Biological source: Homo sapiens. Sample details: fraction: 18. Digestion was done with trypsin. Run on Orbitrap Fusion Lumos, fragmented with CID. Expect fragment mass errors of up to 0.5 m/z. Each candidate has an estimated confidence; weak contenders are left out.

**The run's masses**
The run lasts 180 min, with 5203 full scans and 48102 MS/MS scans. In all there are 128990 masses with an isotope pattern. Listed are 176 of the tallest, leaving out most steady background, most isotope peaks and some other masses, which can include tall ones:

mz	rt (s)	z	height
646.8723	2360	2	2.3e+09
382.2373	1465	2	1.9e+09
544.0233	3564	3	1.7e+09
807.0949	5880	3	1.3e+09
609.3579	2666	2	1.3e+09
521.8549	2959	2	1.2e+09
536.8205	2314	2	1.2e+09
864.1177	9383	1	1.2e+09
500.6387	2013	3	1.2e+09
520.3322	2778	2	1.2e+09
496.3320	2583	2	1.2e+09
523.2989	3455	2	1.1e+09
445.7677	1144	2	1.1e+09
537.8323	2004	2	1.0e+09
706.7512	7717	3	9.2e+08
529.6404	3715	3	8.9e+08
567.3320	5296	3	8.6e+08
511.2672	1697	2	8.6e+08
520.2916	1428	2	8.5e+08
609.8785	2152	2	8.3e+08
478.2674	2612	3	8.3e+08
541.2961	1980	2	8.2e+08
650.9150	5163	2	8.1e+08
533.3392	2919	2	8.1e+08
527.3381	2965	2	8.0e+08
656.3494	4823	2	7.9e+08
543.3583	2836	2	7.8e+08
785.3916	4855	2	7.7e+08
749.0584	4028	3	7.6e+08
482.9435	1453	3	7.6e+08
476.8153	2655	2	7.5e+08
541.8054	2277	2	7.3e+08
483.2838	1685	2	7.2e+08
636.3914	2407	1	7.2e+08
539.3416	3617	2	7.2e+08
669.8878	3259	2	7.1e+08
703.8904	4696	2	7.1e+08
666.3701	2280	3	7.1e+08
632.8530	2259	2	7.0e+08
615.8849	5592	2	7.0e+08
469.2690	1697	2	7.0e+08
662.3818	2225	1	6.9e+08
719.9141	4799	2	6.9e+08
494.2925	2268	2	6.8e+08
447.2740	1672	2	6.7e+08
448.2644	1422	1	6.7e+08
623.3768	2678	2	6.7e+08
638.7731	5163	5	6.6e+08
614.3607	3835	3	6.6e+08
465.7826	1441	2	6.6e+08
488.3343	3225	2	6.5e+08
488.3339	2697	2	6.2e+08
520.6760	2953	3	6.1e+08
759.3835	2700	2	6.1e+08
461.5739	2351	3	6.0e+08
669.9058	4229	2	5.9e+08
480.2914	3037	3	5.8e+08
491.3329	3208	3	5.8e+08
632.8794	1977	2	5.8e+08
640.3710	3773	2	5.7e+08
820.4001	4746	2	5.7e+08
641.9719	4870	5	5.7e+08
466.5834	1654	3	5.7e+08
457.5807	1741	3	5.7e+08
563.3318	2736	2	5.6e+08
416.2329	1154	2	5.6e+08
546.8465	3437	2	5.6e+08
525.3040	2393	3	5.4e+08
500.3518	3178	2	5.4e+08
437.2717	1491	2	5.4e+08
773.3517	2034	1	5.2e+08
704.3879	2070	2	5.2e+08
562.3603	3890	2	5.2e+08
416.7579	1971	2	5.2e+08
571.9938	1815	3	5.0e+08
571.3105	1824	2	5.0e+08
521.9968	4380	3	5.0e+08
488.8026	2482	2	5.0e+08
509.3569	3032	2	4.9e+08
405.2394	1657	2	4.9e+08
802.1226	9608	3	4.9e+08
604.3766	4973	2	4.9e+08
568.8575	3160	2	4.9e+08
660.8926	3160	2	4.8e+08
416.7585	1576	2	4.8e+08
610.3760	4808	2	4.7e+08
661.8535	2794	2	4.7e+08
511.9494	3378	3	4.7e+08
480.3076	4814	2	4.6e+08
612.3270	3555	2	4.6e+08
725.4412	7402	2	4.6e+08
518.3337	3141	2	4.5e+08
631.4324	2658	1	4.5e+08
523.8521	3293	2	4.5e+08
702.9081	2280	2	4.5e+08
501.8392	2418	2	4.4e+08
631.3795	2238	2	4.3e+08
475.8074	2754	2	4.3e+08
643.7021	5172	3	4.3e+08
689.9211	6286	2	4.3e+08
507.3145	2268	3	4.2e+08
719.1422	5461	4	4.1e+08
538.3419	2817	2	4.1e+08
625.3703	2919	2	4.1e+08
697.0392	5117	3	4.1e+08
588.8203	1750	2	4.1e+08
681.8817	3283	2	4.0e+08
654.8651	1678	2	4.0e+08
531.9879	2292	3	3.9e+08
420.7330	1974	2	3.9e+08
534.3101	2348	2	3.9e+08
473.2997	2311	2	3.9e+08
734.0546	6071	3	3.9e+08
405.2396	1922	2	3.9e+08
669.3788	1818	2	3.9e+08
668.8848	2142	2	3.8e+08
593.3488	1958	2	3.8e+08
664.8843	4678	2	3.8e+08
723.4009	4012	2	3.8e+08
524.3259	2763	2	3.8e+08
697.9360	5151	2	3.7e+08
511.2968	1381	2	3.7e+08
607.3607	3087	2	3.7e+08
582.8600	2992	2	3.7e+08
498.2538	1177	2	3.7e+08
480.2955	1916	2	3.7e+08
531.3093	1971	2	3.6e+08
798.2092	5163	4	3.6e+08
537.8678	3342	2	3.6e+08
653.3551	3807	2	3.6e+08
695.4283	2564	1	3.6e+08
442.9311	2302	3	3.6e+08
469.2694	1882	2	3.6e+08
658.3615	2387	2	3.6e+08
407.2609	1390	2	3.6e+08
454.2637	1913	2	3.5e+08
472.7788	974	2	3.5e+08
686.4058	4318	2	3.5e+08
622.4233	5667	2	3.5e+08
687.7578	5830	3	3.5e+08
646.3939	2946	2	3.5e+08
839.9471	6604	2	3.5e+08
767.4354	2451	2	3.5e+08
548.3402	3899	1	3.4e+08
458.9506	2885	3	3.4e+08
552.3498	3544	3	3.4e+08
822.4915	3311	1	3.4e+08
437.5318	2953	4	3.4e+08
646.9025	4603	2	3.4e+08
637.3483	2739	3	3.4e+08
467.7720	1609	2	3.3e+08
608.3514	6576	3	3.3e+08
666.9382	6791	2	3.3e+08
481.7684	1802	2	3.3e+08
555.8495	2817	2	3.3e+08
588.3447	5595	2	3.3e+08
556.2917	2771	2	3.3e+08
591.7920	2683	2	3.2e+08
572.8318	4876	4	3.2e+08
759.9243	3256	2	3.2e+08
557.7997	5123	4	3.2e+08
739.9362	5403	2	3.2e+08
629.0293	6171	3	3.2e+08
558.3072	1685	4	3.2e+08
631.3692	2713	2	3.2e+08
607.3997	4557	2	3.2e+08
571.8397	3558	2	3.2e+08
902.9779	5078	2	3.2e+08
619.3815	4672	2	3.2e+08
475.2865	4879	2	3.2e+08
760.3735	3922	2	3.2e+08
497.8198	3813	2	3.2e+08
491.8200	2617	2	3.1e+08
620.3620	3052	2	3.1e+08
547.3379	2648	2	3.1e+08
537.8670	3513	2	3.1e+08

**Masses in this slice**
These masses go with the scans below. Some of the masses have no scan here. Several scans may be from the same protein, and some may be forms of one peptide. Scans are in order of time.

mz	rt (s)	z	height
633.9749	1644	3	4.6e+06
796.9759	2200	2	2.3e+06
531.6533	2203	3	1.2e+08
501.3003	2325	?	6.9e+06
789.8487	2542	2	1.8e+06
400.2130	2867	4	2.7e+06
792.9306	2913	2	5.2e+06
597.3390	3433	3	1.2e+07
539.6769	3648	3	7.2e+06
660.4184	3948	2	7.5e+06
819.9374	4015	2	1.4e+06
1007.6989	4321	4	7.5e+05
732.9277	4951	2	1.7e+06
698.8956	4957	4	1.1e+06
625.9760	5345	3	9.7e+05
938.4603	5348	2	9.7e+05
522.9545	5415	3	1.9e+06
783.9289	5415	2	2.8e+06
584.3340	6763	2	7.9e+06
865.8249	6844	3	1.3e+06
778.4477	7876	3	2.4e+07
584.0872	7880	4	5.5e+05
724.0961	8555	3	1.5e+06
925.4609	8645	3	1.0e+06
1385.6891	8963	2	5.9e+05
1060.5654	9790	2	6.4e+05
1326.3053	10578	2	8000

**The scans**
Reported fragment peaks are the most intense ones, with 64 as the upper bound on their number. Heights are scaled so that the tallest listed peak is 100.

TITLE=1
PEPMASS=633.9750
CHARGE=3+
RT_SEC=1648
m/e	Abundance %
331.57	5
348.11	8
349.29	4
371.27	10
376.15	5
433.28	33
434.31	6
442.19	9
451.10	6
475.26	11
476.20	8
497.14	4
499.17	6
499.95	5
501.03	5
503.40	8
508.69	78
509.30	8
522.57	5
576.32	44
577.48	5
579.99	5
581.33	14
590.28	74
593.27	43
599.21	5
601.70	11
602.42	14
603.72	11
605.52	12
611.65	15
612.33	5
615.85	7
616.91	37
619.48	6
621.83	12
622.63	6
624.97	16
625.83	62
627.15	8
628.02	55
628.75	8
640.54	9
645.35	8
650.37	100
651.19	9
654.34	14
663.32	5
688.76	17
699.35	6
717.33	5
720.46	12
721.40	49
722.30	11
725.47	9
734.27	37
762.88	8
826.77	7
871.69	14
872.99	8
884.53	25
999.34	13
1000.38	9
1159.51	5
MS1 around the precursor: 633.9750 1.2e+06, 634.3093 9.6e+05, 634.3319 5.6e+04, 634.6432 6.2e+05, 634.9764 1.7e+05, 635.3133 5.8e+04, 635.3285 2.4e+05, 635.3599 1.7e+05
Shortlist:
- [TMT6plex]-TATHTC[Carbamidomethyl]DYAGC[Carbamidomethyl]GK[TMT6plex]: firm
From: Krueppel-like factor 4 (KLF4, O43474)
Fragment matches: y4 = 650.37, b7(2+) = 508.69, b8(2+) = 590.28, b9(2+) = 625.83, prec-18(3+) = 628.02, y5 = 721.40, y3-17 = 576.32, y3 = 593.27, b11(2+) = 734.27, b9-18(2+) = 616.91, y2 = 433.28, y6 = 884.53, b8-18(2+) = 581.33, b10(2+) = 654.34, y7 = 999.34, y9-18(2+) = 621.83, a3 = 475.26, y5 M+1 = 722.30, b5(2+) = 371.27, y7 M+1 = 1000.38, b11-18(2+) = 725.47, y4 M+1 = 651.19, b3 = 503.40, b12(2+) = 762.88, b10-18(2+) = 645.35, y10(2+) = 699.35, y2 M+1 = 434.31, y8 = 1159.51, y3-17 M+1 = 577.48, y1 = 376.15, a4 = 612.33

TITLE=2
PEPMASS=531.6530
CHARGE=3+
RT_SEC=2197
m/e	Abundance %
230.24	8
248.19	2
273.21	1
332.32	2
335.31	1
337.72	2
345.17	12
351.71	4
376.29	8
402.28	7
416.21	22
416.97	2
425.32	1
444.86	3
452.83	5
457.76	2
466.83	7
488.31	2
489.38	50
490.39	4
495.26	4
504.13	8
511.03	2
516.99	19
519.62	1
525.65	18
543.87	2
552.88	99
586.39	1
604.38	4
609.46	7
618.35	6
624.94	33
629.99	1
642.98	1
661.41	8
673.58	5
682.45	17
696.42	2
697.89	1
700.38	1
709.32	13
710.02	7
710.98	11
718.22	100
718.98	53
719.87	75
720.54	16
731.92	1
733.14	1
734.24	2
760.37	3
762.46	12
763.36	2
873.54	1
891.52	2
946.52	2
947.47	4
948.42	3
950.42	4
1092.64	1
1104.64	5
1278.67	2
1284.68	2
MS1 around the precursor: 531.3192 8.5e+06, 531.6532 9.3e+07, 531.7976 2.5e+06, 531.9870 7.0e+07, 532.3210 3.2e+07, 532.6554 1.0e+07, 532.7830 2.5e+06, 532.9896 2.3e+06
Shortlist:
- [TMT6plex]-DK[TMT6plex]ETGDIK[TMT6plex]: firm
From: Squalene monooxygenase (SQLE, Q14534)
Fragment matches: b6(2+) = 552.88, y2 = 489.38, y7(2+) = 624.94, b3(2+) = 416.21, prec-18(3+) = 525.65, b1 = 345.17, y5 = 762.46, y1 = 376.29, y4 = 661.41, b7(2+) = 609.46, b4(2+) = 466.83, b6 = 1104.64, b5(2+) = 495.26, b2(2+) = 351.71, y2 M+1 = 490.39, y3 = 604.38, y6 = 891.52, b4-18(2+) = 457.76, y5 M+1 = 763.36

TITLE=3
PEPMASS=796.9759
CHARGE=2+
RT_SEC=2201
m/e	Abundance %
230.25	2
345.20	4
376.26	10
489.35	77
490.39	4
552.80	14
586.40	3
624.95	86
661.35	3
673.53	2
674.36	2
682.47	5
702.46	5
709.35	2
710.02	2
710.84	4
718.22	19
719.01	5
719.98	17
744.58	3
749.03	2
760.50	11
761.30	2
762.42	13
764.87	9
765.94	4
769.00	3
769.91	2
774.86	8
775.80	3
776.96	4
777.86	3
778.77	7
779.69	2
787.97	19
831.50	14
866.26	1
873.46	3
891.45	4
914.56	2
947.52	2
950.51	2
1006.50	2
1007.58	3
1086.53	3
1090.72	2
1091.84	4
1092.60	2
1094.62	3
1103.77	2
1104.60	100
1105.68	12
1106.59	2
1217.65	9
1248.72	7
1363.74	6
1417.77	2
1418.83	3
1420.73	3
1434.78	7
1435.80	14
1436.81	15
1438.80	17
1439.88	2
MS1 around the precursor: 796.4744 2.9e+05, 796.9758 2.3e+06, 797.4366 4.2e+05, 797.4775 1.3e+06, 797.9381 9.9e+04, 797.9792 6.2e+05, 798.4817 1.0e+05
The same neutral mass as scan 2, in a different charge state and at about the same time. Recurring here: scan 2's b6, b6(2+), y1, y2, y4, y5, y6 and y7(2+).
Shortlist:
- [TMT6plex]-DK[TMT6plex]ETGDIK[TMT6plex]: firm
From: Squalene monooxygenase (SQLE, Q14534)
Fragment matches: b6 = 1104.60, y7(2+) = 624.95, y2 = 489.35, prec-18(2+) = 787.97, b6(2+) = 552.80, b3 = 831.50, y5 = 762.42, b6 M+1 = 1105.68, y1 = 376.26, b7 = 1217.65, y7 = 1248.72, b2 = 702.46, b1 = 345.20, y2 M+1 = 490.39, y6 = 891.45, y4 = 661.35, y5-18 = 744.58, y6-18 = 873.46, y3-18 = 586.40, b6-18 = 1086.53, b4-18 = 914.56

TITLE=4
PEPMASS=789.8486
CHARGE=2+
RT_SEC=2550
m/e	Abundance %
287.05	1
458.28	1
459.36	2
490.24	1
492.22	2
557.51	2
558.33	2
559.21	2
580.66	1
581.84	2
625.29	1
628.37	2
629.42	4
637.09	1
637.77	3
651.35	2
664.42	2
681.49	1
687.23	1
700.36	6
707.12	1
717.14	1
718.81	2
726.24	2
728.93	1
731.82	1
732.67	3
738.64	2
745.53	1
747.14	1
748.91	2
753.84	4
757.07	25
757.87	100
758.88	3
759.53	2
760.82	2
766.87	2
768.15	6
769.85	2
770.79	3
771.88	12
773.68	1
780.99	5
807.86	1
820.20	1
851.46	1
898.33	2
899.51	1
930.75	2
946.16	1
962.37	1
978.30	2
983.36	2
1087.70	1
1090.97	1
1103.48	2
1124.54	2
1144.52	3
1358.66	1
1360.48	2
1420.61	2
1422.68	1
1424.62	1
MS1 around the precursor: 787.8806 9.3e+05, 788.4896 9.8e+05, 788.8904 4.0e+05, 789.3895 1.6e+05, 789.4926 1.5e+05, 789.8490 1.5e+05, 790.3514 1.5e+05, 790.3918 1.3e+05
Shortlist:
- [TMT6plex]-DMTSGYVC[Carbamidomethyl]TC[Carbamidomethyl]R: good
From: Neurogenic locus notch homolog protein 1 (NOTCH1, P46531)
Fragment matches: prec-18(2+) = 780.99, y7-17 = 898.33, y7-17 M+1 = 899.51

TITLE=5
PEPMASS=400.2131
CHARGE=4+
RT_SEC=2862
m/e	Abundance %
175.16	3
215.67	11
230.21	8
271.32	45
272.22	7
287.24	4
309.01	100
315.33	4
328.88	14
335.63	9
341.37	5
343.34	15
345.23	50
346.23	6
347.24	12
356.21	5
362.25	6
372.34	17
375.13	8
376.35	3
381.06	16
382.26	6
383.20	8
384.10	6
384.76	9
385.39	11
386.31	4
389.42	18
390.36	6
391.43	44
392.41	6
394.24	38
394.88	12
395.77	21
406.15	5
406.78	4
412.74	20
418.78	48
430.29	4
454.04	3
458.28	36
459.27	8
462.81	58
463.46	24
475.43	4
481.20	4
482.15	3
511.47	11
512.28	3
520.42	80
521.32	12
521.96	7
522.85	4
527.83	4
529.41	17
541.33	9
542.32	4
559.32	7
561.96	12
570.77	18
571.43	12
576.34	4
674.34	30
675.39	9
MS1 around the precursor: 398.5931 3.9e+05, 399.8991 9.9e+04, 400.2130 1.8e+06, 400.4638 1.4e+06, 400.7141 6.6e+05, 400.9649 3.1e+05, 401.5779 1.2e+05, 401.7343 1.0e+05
Shortlist:
- [TMT6plex]-DITDHMDRLPR: firm
From: Neurogenic locus notch homolog protein 1 (NOTCH1, P46531) (or a close relative)
Fragment matches: y7(3+) = 309.01, y8(2+) = 520.42, y7(2+) = 462.81, b1 = 345.23, y10(3+) = 418.78, y6(2+) = 394.24, b2 = 458.28, b4 = 674.34, prec-18(4+) = 395.77, y9(2+) = 570.77, b7(2+) = 529.41, y9(3+) = 381.06, y5(2+) = 328.88, y3 or y6-18(2+) = 385.39, y4 = 541.33, b4 M+1 = 675.39, b2 M+1 = 459.27, b3 = 559.32, y4 M+1 = 542.32, a2 = 430.29, y1 = 175.16

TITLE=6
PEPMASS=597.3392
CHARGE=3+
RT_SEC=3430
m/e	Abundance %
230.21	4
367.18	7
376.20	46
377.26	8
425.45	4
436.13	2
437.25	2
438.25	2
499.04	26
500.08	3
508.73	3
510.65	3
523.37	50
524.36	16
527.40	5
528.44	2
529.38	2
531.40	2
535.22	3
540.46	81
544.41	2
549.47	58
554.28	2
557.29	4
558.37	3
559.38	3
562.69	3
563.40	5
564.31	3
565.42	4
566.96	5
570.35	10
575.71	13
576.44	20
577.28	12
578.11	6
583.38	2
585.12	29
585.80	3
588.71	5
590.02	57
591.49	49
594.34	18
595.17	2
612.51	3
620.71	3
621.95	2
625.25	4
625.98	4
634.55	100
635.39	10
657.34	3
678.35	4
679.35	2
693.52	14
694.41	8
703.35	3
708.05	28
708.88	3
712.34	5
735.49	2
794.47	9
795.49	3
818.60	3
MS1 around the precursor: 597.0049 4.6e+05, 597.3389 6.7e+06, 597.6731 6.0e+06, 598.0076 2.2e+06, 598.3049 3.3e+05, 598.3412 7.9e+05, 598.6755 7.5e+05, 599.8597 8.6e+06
Shortlist:
- [TMT6plex]-HPLTGGGM[Oxidation]TVAFK[TMT6plex]: firm
From: Squalene monooxygenase (SQLE, Q14534)
Fragment matches: b11(2+) = 634.55, b9-18(2+) = 540.46, b9(2+) = 549.47, b10-18(2+) = 590.02, y2 = 523.37, prec-18(3+) = 591.49, y1 = 376.20, b12(2+) = 708.05, b8(2+) = 499.04, y3 = 594.34, y2 M+1 = 524.36, y4 = 693.52, y5 = 794.47, y4 M+1 = 694.41, y1 M+1 = 377.26, b1 = 367.18, y12(2+) = 712.34, b4 = 678.35, y5 M+1 = 795.49, y3 M+1 = 595.17, b5 = 735.49

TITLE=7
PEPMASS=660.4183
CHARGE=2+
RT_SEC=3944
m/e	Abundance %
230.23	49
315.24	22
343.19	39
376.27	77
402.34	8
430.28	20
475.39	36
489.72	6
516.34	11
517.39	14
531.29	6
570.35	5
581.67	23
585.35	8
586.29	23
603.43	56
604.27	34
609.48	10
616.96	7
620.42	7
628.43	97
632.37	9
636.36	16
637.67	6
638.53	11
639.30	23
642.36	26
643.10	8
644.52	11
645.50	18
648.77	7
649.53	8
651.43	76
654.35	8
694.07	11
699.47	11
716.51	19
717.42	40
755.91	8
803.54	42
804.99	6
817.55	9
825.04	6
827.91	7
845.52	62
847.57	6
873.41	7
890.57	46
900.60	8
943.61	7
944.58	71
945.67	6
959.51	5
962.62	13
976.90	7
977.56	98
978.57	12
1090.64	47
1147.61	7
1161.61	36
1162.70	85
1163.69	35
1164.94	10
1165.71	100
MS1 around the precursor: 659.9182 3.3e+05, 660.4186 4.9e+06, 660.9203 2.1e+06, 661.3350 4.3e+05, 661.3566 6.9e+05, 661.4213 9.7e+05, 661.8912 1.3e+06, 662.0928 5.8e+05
Shortlist:
- [TMT6plex]-LSSSIQVK[TMT6plex]: firm
From: ELL-associated factor 1 (EAF1, Q96JC9)
Fragment matches: y7 = 977.56, y1 = 376.27, prec-18(2+) = 651.43, b7 = 944.58, b6 = 845.52, y3 = 603.43, y6 = 890.57, y5 = 803.54, b5 = 717.42, b1 = 343.19, y2 = 475.39, b4-18 or y3-17 = 586.29, a1 = 315.24, b2 = 430.28, y4 = 716.51, b3 = 517.39, y7 M+1 = 978.57, b5-18 or y4-17 = 699.47, a6 = 817.55, a2 = 402.34, y3-18 = 585.35, b7 M+1 = 945.67, y7-18 = 959.51

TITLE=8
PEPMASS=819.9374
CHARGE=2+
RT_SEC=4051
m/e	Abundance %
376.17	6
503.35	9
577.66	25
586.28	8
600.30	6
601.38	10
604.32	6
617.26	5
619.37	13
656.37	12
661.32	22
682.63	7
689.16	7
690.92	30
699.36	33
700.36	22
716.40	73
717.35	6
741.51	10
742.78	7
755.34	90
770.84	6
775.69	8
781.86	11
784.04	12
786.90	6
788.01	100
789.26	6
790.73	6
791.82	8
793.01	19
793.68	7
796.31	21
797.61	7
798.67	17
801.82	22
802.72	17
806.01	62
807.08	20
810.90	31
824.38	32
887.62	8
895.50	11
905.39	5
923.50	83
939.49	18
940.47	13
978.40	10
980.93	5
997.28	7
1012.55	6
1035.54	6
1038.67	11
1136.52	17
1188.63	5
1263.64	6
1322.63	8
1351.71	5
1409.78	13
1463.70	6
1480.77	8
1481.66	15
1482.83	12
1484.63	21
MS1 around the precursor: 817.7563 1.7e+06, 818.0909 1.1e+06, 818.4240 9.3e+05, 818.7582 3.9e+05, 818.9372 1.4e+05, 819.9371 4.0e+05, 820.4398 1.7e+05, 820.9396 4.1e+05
Shortlist:
- [TMT6plex]-SGETGYVPPAYLR: firm
From: NCK-interacting protein with SH3 domain (NCKIPSD, Q9NZQ3)
Fragment matches: b7 = 923.50, y6 = 716.40, y6-17 = 699.36, b6 = 824.38, prec-18(2+) = 810.90, b5 = 661.32, y10 = 1136.52, y5 = 619.37, a7 = 895.50, y5-18 = 601.38, y8 = 978.40, b3 = 503.35, b4-18 = 586.28, y12 = 1322.63, y9 = 1035.54, y6 M+1 = 717.35, b4 = 604.32, b11 = 1351.71, b7-18 = 905.39, b10 = 1188.63

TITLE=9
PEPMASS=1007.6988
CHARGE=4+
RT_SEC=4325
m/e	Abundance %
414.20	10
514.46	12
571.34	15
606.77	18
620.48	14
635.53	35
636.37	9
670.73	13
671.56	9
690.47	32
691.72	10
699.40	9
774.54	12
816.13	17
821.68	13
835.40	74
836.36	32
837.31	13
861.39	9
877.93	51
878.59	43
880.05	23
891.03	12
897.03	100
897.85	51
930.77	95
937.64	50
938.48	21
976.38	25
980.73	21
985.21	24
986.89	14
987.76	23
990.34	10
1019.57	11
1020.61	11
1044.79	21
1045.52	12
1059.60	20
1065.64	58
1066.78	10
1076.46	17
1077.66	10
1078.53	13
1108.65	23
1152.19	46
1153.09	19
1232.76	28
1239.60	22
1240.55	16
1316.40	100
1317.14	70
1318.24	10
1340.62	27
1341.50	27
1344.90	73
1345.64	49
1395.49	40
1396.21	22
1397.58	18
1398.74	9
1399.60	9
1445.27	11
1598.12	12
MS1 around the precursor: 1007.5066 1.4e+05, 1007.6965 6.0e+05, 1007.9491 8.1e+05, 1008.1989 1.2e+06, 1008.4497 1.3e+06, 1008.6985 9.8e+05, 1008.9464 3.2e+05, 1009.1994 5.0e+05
Shortlist:
- [TMT6plex]-AIC[Carbamidomethyl]TC[Carbamidomethyl]PSGYTGPAC[Carbamidomethyl]SQDVDEC[Carbamidomethyl]SLGANPC[Carbamidomethyl]EHAGK[TMT6plex]: firm
From: Neurogenic locus notch homolog protein 1 (NOTCH1, P46531)
Fragment matches: y23(3+) = 897.03, y22(2+) = 1316.40, y24(3+) or y6 = 930.77, b5 = 835.40, y23(2+) = 1344.90, y22(3+) = 877.93, y15(2+) = 937.64, y19(2+) = 1152.19, y24(2+) = 1395.49, y10(2+) = 635.53, b5 M+1 = 836.36, b10 = 1340.62, b10 M+1 = 1341.50, y14(2+) = 880.05, y18(2+) = 1108.65, b9 = 1239.60, y17(2+) = 1044.79, b11 = 1397.58, y9(2+) = 606.77, b8 = 1076.46, b9 M+1 = 1240.55, y8(2+) = 571.34, y16(2+) = 986.89, y7(2+) = 514.46, b7 = 1019.57, b2 = 414.20, b8 M+1 = 1077.66, b24-18(2+) = 1399.60, b11 M+1 = 1398.74

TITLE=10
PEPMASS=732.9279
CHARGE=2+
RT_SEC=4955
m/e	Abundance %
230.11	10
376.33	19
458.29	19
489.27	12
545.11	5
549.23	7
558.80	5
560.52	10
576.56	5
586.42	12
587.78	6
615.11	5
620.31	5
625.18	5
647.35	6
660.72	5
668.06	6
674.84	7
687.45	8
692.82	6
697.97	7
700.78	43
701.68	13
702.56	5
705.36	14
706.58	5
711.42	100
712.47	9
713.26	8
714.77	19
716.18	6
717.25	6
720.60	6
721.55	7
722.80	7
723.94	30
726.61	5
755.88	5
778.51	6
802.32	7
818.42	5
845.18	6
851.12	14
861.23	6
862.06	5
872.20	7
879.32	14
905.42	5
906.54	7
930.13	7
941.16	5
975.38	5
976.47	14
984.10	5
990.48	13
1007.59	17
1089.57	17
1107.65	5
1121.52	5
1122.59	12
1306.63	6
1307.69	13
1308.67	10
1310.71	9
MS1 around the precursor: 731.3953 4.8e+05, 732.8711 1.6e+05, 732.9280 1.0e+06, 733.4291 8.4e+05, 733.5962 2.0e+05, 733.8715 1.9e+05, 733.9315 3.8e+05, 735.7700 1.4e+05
Shortlist:
- [TMT6plex]-LDQTMSALK[TMT6plex]: firm
From: SLAIN motif-containing protein 2 (SLAIN2, Q9P270)
Fragment matches: prec-18(2+) = 723.94, b2 = 458.29, y1 = 376.33, y7 = 1007.59, b8 = 1089.57, b7 = 976.47, y7-17 = 990.48, y2 = 489.27, b3 = 586.42, y8 = 1122.59, y3 = 560.52, b4 = 687.45, y5 = 778.51, y4 = 647.35, b6 = 905.42, b5 = 818.42

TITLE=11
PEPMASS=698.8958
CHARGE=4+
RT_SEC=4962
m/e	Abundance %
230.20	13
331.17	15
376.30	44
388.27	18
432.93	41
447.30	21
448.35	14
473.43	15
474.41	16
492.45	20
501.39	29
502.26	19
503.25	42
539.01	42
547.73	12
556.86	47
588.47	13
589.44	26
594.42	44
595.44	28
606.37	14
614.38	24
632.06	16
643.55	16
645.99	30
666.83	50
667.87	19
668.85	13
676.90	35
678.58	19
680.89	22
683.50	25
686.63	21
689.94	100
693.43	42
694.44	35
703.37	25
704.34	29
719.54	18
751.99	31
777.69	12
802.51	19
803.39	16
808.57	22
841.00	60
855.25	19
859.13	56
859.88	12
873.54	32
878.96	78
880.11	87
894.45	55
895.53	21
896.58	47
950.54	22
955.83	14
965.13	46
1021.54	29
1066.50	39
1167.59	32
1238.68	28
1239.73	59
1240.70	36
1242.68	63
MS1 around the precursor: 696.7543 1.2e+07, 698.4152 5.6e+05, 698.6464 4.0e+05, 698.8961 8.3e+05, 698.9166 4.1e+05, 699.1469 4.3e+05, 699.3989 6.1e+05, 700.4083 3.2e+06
Shortlist:
- [TMT6plex]-K[TMT6plex]YNPDTLFQDESYK[TMT6plex]K[TMT6plex]: firm
From: Chromodomain-helicase-DNA-binding protein 8 (CHD8, Q9HCK8)
Fragment matches: b10(2+) = 841.00, y10(2+) = 859.13, y5(2+) = 556.86, y3 = 896.58, y12(2+) = 965.13, y1 = 376.30, b5(2+) = 539.01, b3(2+) = 432.93, y8(2+) = 751.99, b7(2+) = 645.99, b6(2+) = 589.44, y6(2+) = 614.38, y9(2+) = 808.57, y4(2+) = 492.45, y7(2+) = 678.58, b8(2+) = 719.54

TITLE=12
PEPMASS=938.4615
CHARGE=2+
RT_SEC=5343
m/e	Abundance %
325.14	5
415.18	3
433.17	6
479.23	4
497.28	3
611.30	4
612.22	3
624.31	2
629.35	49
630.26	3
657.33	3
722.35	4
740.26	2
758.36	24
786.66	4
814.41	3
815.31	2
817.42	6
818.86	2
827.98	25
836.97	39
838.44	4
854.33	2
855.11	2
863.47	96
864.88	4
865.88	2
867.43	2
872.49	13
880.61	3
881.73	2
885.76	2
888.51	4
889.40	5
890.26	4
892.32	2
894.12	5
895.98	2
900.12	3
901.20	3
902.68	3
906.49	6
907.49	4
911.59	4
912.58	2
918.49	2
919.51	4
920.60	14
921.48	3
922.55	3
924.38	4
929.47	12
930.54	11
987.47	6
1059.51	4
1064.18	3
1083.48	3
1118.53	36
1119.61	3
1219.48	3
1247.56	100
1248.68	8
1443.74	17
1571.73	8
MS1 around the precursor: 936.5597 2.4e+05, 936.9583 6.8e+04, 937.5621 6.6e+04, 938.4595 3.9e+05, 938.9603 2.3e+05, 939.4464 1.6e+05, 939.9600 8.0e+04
Shortlist:
- [TMT6plex]-AELNC[Carbamidomethyl]LGMEPVQTAN: firm
From: Chromodomain-helicase-DNA-binding protein 8 (CHD8, Q9HCK8)
Fragment matches: b9 = 1247.56, y6 = 629.35, b8 = 1118.53, y7 = 758.36, b11 = 1443.74, y8-17 or b14(2+) = 872.49, prec-18(2+) = 929.47, b9 M+1 = 1248.68, b12 = 1571.73, y4 = 433.17, b7 = 987.47, b5 = 817.42, y8 = 889.40, y6-18 = 611.30, y10 = 1059.51, b8 M+1 = 1119.61, b4 = 657.33, y6 M+1 = 630.26, y4-18 = 415.18, y11 = 1219.48, y7-18 = 740.26

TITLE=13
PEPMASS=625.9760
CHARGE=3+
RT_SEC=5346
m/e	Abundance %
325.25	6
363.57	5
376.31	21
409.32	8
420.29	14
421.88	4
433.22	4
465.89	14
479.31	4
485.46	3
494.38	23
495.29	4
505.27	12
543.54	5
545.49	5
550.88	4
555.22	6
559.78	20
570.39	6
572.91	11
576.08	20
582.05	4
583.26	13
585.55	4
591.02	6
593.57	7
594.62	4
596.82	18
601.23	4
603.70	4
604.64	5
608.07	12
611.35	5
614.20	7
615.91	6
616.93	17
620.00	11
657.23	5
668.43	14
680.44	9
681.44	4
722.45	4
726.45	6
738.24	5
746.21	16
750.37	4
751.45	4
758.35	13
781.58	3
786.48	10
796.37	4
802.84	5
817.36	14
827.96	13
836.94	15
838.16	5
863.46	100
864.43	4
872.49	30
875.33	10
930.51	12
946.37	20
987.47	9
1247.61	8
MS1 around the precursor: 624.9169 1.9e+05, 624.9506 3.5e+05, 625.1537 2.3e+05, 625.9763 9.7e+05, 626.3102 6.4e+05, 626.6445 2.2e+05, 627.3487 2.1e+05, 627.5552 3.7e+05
Same neutral mass as scan 12, in a different charge state and at about the same time. The peaks in common include that scan's b4, b5, b7, b9, y4 and y7.
Shortlist:
- [TMT6plex]-AELNC[Carbamidomethyl]LGMEPVQTAN: firm
From: Chromodomain-helicase-DNA-binding protein 8 (CHD8, Q9HCK8)
Fragment matches: b14-18(2+) = 863.46, b14(2+) = 872.49, b7(2+) = 494.38, b8(2+) = 559.78, y9 = 946.37, b13(2+) = 836.94, b6(2+) = 465.89, b5 = 817.36, b13-18(2+) = 827.96, y7 = 758.35, b6 = 930.51, prec-18(3+) = 620.00, b12(2+) = 786.48, b7 = 987.47, b9 = 1247.61, y6-18 = 611.35, b4 = 657.23, b11(2+) = 722.45, y4 = 433.22

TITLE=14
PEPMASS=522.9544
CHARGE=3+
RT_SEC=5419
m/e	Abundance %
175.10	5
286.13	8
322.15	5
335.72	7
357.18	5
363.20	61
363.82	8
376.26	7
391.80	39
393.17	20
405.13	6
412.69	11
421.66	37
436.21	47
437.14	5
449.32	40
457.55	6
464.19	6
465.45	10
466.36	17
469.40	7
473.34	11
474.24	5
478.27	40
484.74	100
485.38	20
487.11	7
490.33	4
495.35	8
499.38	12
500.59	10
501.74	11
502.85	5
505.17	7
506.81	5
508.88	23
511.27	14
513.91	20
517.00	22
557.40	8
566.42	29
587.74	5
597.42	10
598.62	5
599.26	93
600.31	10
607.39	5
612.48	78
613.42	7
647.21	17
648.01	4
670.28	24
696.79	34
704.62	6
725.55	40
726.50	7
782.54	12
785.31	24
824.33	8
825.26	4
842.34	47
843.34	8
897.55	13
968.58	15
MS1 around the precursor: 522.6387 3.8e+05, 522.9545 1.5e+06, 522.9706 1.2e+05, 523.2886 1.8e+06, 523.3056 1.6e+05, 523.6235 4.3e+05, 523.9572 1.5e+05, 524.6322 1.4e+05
Shortlist:
- [TMT6plex]-GVLLLGDAYNM[Oxidation]R: firm
From: Squalene monooxygenase (SQLE, Q14534)
Fragment matches: b8(2+) = 484.74, y4 = 599.26, b4 = 612.48, y3 = 436.21, y7 = 842.34, b5 = 725.55, y8(2+) = 478.27, b7(2+) = 449.32, b6(2+) = 391.80, y7(2+) = 421.66, b11(2+) = 696.79, b9(2+) = 566.42, y5 = 670.28, y6 = 785.31, prec-18(3+) = 517.00, y6(2+) = 393.17, b8 = 968.58, b7 = 897.55, b3 = 499.38, b6 = 782.54, y7-18(2+) = 412.69, y4 M+1 = 600.31, b9-18(2+) = 557.40, y7-18 = 824.33, y7 M+1 = 843.34, b5 M+1 = 726.50, b4 M+1 = 613.42, y5(2+) = 335.72, y2 = 322.15, y3 M+1 = 437.14, y1 = 175.10, y7-18 M+1 = 825.26

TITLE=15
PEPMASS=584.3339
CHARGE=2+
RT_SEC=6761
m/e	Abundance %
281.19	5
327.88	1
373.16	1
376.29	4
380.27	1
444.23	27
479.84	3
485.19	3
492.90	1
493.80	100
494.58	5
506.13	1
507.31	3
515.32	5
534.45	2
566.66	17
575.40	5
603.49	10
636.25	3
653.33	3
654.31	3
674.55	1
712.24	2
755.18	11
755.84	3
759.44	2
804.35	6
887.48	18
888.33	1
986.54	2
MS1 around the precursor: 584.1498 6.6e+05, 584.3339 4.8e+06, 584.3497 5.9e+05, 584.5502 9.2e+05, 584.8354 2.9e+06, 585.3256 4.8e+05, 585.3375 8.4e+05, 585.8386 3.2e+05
Shortlist:
- [TMT6plex]-IATPFQVY: fair
From: Clustered mitochondria protein homolog (CLUH, O75153), if the peptide is right
Fragment matches: b6 = 887.48, y2 = 281.19, prec-18(2+) = 575.40, b3 = 515.32, y5 = 653.33, y5-17 = 636.25, b5 = 759.44, b7 = 986.54, b6 M+1 = 888.33

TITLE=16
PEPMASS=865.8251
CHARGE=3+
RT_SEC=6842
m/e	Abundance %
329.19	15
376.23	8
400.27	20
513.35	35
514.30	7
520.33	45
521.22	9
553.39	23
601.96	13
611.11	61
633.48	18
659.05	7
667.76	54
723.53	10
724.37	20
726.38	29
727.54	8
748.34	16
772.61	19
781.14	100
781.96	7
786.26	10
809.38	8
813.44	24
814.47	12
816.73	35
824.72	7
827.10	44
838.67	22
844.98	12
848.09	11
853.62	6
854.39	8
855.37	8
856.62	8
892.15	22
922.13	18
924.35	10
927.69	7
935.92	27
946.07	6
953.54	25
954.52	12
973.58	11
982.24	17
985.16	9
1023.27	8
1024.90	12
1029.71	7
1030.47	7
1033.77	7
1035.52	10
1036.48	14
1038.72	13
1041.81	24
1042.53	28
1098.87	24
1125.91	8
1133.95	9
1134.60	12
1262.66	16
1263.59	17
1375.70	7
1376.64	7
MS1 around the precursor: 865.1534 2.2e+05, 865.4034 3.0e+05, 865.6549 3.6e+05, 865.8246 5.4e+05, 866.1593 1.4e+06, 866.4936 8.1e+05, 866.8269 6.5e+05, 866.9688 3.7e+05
Shortlist:
- [TMT6plex]-VALNVSC[Trioxidation]ANLLDK[TMT6plex]DIGSK[TMT6plex]: good
From: Copine-3 (CPNE3, O75131)
Fragment matches: y10(2+) = 781.14, y7(2+) = 611.11, y8(2+) = 667.76, y3 = 520.33, y11(2+) = 816.73, b3 = 513.35, b5 = 726.38, y15(2+) = 1042.53, y13(2+) = 935.92, b6 = 813.44, y16(2+) = 1098.87, y6(2+) = 553.39, y12(2+) = 892.15, b2 = 400.27, y9(2+) = 724.37, y4 = 633.48, b14(2+) = 982.24, y5 = 748.34, b10 = 1262.66, b1 = 329.19, b15(2+) = 1038.72, y17(2+) = 1134.60, b6 M+1 = 814.47, b8 = 1035.52, y3 M+1 = 521.22, y14(2+) = 985.16, b5 M+1 = 727.54, y1 = 376.23, b15-18(2+) = 1029.71, b3 M+1 = 514.30, b11 M+1 = 1376.64, b11 = 1375.70

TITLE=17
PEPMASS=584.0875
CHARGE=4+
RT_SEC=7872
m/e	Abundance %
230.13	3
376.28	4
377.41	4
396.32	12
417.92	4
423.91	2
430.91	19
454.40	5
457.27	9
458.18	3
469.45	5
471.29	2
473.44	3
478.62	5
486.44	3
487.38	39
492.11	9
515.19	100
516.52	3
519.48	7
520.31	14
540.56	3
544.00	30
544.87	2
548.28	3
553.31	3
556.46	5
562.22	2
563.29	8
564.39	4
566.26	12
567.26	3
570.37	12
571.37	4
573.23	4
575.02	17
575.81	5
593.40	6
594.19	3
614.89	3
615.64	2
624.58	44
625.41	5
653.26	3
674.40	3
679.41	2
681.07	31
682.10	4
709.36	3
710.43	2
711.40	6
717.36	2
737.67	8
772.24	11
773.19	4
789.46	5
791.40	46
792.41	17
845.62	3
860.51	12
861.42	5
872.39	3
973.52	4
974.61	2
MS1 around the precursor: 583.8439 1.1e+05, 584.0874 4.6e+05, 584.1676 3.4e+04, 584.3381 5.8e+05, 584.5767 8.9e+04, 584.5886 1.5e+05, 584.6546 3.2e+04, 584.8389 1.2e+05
Shortlist:
- [TMT6plex]-DAFPEAIIVK[TMT6plex]PSDIFGR: firm
From: NADH dehydrogenase [ubiquinone] 1 alpha subcomplex subunit 9, mitochondrial (NDUFA9, Q16795)
Fragment matches: y7 = 791.40, y9(2+) = 624.58, b7(2+) = 487.38, y10(2+) = 681.07, b8(2+) = 544.00, b6(2+) = 430.91, y8(2+) = 575.02, y7 M+1 = 792.41, y7(2+) = 396.32, y8-18(2+) or y8-17(2+) = 566.26, b6 = 860.51, b10(2+) = 772.24, y4 or y11(3+) = 492.11, b3 = 563.29, y11(2+) = 737.67, b6 M+1 = 861.42, b5 = 789.46, b3 M+1 = 564.39, b7 = 973.52, b7 M+1 = 974.61

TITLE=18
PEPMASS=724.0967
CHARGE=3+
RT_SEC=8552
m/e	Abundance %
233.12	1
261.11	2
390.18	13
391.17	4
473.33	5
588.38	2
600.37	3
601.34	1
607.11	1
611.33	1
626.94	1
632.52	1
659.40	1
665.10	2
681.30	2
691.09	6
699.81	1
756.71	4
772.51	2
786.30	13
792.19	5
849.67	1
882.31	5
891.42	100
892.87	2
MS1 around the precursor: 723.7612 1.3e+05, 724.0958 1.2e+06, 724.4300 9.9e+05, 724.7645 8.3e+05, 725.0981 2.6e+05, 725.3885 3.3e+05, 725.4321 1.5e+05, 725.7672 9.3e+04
Shortlist:
- [TMT6plex]-LLDLVEVNSSVLADPK[TMT6plex]: good
From: Methionyl-tRNA formyltransferase, mitochondrial (MTFMT, Q96DP5)
Fragment matches: b11-18(2+) = 691.09, y2 = 473.33, b12(2+) = 756.71, y3 = 588.38

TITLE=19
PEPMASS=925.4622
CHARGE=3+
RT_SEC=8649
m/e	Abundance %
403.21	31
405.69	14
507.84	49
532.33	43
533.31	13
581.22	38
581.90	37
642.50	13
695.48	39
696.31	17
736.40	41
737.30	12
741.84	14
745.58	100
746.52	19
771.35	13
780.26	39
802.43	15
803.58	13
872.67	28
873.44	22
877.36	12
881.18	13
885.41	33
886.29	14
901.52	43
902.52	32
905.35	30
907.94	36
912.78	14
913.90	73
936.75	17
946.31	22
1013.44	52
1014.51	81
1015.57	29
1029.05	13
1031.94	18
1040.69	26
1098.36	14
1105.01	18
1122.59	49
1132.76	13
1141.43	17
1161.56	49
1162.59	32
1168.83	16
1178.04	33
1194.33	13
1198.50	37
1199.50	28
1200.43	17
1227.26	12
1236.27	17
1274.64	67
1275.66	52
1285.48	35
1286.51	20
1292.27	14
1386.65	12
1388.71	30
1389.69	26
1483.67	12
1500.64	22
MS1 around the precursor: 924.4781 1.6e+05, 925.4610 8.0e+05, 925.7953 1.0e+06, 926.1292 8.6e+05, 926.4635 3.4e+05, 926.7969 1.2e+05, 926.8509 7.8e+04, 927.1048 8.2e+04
Shortlist:
- [TMT6plex]-SDPLC[Carbamidomethyl]VLFLNTSGQQW[Trp->Kynurenin]YEVER: good
From: Copine-3 (CPNE3, O75131)
Fragment matches: b11(2+) = 745.58, b7 = 1014.51, b9 = 1274.64, y7 = 1013.44, b9 M+1 = 1275.66, b8 = 1161.56, b6 = 901.52, y4 = 532.33, b11-18(2+) = 736.40, y9 = 1198.50, y10 = 1285.48, y6 = 885.41, b8 M+1 = 1162.59, y3 = 403.21, b10 = 1388.71, b7 M+1 = 1015.57, y9 M+1 = 1199.50, b14-18(2+) or y14-17(2+) = 872.67, b10 M+1 = 1389.69, b16(2+) = 1040.69, y12 = 1500.64, y10 M+1 = 1286.51, y8 = 1141.43, b19(2+) = 1236.27, b5 = 802.43, y12-18(2+) = 741.84, y6 M+1 = 886.29, y4 M+1 = 533.31, y11 = 1386.65, b19-18(2+) = 1227.26

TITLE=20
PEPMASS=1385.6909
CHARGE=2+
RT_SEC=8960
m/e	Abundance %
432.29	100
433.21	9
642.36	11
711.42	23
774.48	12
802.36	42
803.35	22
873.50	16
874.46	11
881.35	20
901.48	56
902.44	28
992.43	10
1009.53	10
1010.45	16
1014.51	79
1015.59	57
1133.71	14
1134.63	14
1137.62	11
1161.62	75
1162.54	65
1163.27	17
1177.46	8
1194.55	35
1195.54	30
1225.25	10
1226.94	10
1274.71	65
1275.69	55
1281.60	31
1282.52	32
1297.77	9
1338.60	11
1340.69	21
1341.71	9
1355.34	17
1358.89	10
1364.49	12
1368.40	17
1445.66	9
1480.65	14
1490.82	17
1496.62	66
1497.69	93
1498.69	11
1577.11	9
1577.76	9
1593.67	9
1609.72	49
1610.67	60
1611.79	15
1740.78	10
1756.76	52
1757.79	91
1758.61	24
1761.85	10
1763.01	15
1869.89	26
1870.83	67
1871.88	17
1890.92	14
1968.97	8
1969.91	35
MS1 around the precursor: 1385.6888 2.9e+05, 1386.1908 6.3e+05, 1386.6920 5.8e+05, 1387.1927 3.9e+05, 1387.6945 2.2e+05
Relative to scan 19, this peptide measures about 4.00 Da lighter. Shared peaks include scan 19's b5, b6, b7, b8 and b9. Shifted by that mass: scan 19's y6 to 881.35, y7 to 1009.53, y8 to 1137.62, y9 to 1194.55, y10 to 1281.60.
Shortlist:
- [TMT6plex]-SDPLC[Carbamidomethyl]VLFLNTSGQQWYEVER: firm
From: Copine-3 (CPNE3, O75131)
Fragment matches: b2 = 432.29, b7 = 1014.51, b8 = 1161.62, y12 = 1496.62, b8 M+1 = 1162.54, b9 = 1274.71, y13 M+1 = 1610.67, b7 M+1 = 1015.59, b6 = 901.48, b9 M+1 = 1275.69, y14 = 1756.76, y13 = 1609.72, b5 = 802.36, y9 = 1194.55, y10 = 1281.60, y9 M+1 = 1195.54, b6 M+1 = 902.44, y15 = 1869.89, b5 M+1 = 803.35, y6 = 881.35, a6 = 873.50, a8 = 1133.71, a5 = 774.48, y8 = 1137.62, b4 = 642.36, b14 = 1761.85, y7-17 = 992.43, y7 = 1009.53, b2 M+1 = 433.21, y16 = 1968.97, y9-17 = 1177.46

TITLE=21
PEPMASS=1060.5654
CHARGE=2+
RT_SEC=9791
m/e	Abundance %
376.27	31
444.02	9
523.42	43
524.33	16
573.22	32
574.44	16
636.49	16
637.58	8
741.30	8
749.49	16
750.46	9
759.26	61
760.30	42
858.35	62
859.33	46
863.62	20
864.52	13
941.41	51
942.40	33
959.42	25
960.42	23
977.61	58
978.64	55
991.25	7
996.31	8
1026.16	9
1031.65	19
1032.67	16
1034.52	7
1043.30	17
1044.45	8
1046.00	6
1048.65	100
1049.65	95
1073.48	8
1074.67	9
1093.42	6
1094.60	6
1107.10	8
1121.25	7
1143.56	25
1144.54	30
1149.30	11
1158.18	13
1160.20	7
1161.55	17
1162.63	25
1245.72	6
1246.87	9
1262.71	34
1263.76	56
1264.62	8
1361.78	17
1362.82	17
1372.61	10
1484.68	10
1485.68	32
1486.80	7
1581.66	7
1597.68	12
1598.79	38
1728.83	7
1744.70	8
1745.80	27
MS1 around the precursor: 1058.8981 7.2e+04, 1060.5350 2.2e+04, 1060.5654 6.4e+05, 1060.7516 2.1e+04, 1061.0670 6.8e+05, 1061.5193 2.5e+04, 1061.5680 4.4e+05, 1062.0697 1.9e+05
Shortlist:
- [Acetyl]-AGSDAEWVTIANNLLFK[TMT6plex]: firm
From: Centrosomal protein of 95 kDa (CEP95, Q96GE4)
Fragment matches: y7 = 1048.65, b8 = 858.35, b7 = 759.26, y6 = 977.61, b9-18 = 941.41, y2 = 523.42, y9 = 1262.71, b9-18 M+1 = 942.40, b6 = 573.22, y1 = 376.27, b9 = 959.42, b11 = 1143.56, y5 = 863.62, y7-17 = 1031.65, y10 M+1 = 1362.82, y10 = 1361.78, y3 = 636.49, y4 = 749.49, y2 M+1 = 524.33, y5 M+1 = 864.52, b15 = 1597.68, b14 = 1484.68, y4 M+1 = 750.46, b7-18 = 741.30, y3 M+1 = 637.58, b16 = 1744.70, y9-17 = 1245.72

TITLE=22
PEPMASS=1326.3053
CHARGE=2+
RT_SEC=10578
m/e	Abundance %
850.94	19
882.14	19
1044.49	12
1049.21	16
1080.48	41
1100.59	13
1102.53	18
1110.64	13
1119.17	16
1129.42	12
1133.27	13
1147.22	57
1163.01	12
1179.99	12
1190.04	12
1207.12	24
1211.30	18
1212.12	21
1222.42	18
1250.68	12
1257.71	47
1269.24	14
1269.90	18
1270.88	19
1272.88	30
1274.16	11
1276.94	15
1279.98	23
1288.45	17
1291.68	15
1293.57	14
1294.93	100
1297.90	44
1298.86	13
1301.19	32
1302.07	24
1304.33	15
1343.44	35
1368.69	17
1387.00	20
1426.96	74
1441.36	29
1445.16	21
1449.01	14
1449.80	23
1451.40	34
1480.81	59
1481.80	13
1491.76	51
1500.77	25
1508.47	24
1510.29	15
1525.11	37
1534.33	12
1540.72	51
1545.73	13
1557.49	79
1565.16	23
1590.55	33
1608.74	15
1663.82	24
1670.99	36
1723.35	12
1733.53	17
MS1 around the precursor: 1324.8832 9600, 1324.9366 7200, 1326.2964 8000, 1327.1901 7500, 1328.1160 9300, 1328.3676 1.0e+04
Shortlist: none found

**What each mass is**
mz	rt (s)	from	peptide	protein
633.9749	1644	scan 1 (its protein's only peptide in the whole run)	[TMT6plex]-TATHTC[Carbamidomethyl]DYAGC[Carbamidomethyl]GK[TMT6plex]	KLF4 (rests on one peptide)
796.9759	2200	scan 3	[TMT6plex]-DK[TMT6plex]ETGDIK[TMT6plex]	SQLE
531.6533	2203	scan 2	[TMT6plex]-DK[TMT6plex]ETGDIK[TMT6plex]	SQLE
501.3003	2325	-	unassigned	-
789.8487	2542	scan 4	[TMT6plex]-DMTSGYVC[Carbamidomethyl]TC[Carbamidomethyl]R	NOTCH1
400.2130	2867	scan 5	[TMT6plex]-DITDHMDRLPR	NOTCH1 (or a close relative)
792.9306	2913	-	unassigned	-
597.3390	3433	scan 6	[TMT6plex]-HPLTGGGM[Oxidation]TVAFK[TMT6plex]	SQLE
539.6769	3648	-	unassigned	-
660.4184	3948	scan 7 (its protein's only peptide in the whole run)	[TMT6plex]-LSSSIQVK[TMT6plex]	EAF1 (rests on one peptide)
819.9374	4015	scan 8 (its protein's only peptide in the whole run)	[TMT6plex]-SGETGYVPPAYLR	NCKIPSD (rests on one peptide)
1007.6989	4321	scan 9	[TMT6plex]-AIC[Carbamidomethyl]TC[Carbamidomethyl]PSGYTGPAC[Carbamidomethyl]SQDVDEC[Carbamidomethyl]SLGANPC[Carbamidomethyl]EHAGK[TMT6plex]	NOTCH1
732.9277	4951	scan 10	[TMT6plex]-LDQTMSALK[TMT6plex]	SLAIN2
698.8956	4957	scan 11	[TMT6plex]-K[TMT6plex]YNPDTLFQDESYK[TMT6plex]K[TMT6plex]	CHD8
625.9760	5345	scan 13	[TMT6plex]-AELNC[Carbamidomethyl]LGMEPVQTAN	CHD8
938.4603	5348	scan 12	[TMT6plex]-AELNC[Carbamidomethyl]LGMEPVQTAN	CHD8
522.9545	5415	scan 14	[TMT6plex]-GVLLLGDAYNM[Oxidation]R	SQLE
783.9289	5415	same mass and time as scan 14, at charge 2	[TMT6plex]-GVLLLGDAYNM[Oxidation]R	SQLE
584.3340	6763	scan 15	[TMT6plex]-IATPFQVY (uncertain)	CLUH, if the peptide is right
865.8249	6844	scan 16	[TMT6plex]-VALNVSC[Trioxidation]ANLLDK[TMT6plex]DIGSK[TMT6plex]	CPNE3
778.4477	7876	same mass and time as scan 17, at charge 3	[TMT6plex]-DAFPEAIIVK[TMT6plex]PSDIFGR	NDUFA9
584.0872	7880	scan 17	[TMT6plex]-DAFPEAIIVK[TMT6plex]PSDIFGR	NDUFA9
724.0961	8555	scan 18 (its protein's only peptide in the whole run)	[TMT6plex]-LLDLVEVNSSVLADPK[TMT6plex]	MTFMT (rests on one peptide)
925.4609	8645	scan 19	[TMT6plex]-SDPLC[Carbamidomethyl]VLFLNTSGQQW[Trp->Kynurenin]YEVER	CPNE3
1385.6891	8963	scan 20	[TMT6plex]-SDPLC[Carbamidomethyl]VLFLNTSGQQWYEVER	CPNE3
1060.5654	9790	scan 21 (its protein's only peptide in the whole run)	[Acetyl]-AGSDAEWVTIANNLLFK[TMT6plex]	CEP95 (rests on one peptide)
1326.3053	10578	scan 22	unassigned	-

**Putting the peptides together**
- Scans 2, 3, 6 and 14: 3 peptides of Squalene monooxygenase (SQLE, Q14534). These scans cover residues 267-274 and 402-426 of its 574 residues.
- Scans 4, 5 and 9: 3 peptides of Neurogenic locus notch homolog protein 1 (NOTCH1, P46531). These scans cover residues 396-428, 770-780 and 2088-2098 of its 2555 residues. 1 of the peptides could also come from a close relative.
- Scans 11, 12 and 13: 2 peptides of Chromodomain-helicase-DNA-binding protein 8 (CHD8, Q9HCK8). These scans cover residues 1554-1568 and 2374-2388 of its 2581 residues.
- Scans 16, 19 and 20: 2 peptides of Copine-3 (CPNE3, O75131). These scans cover residues 9-47 of its 537 residues.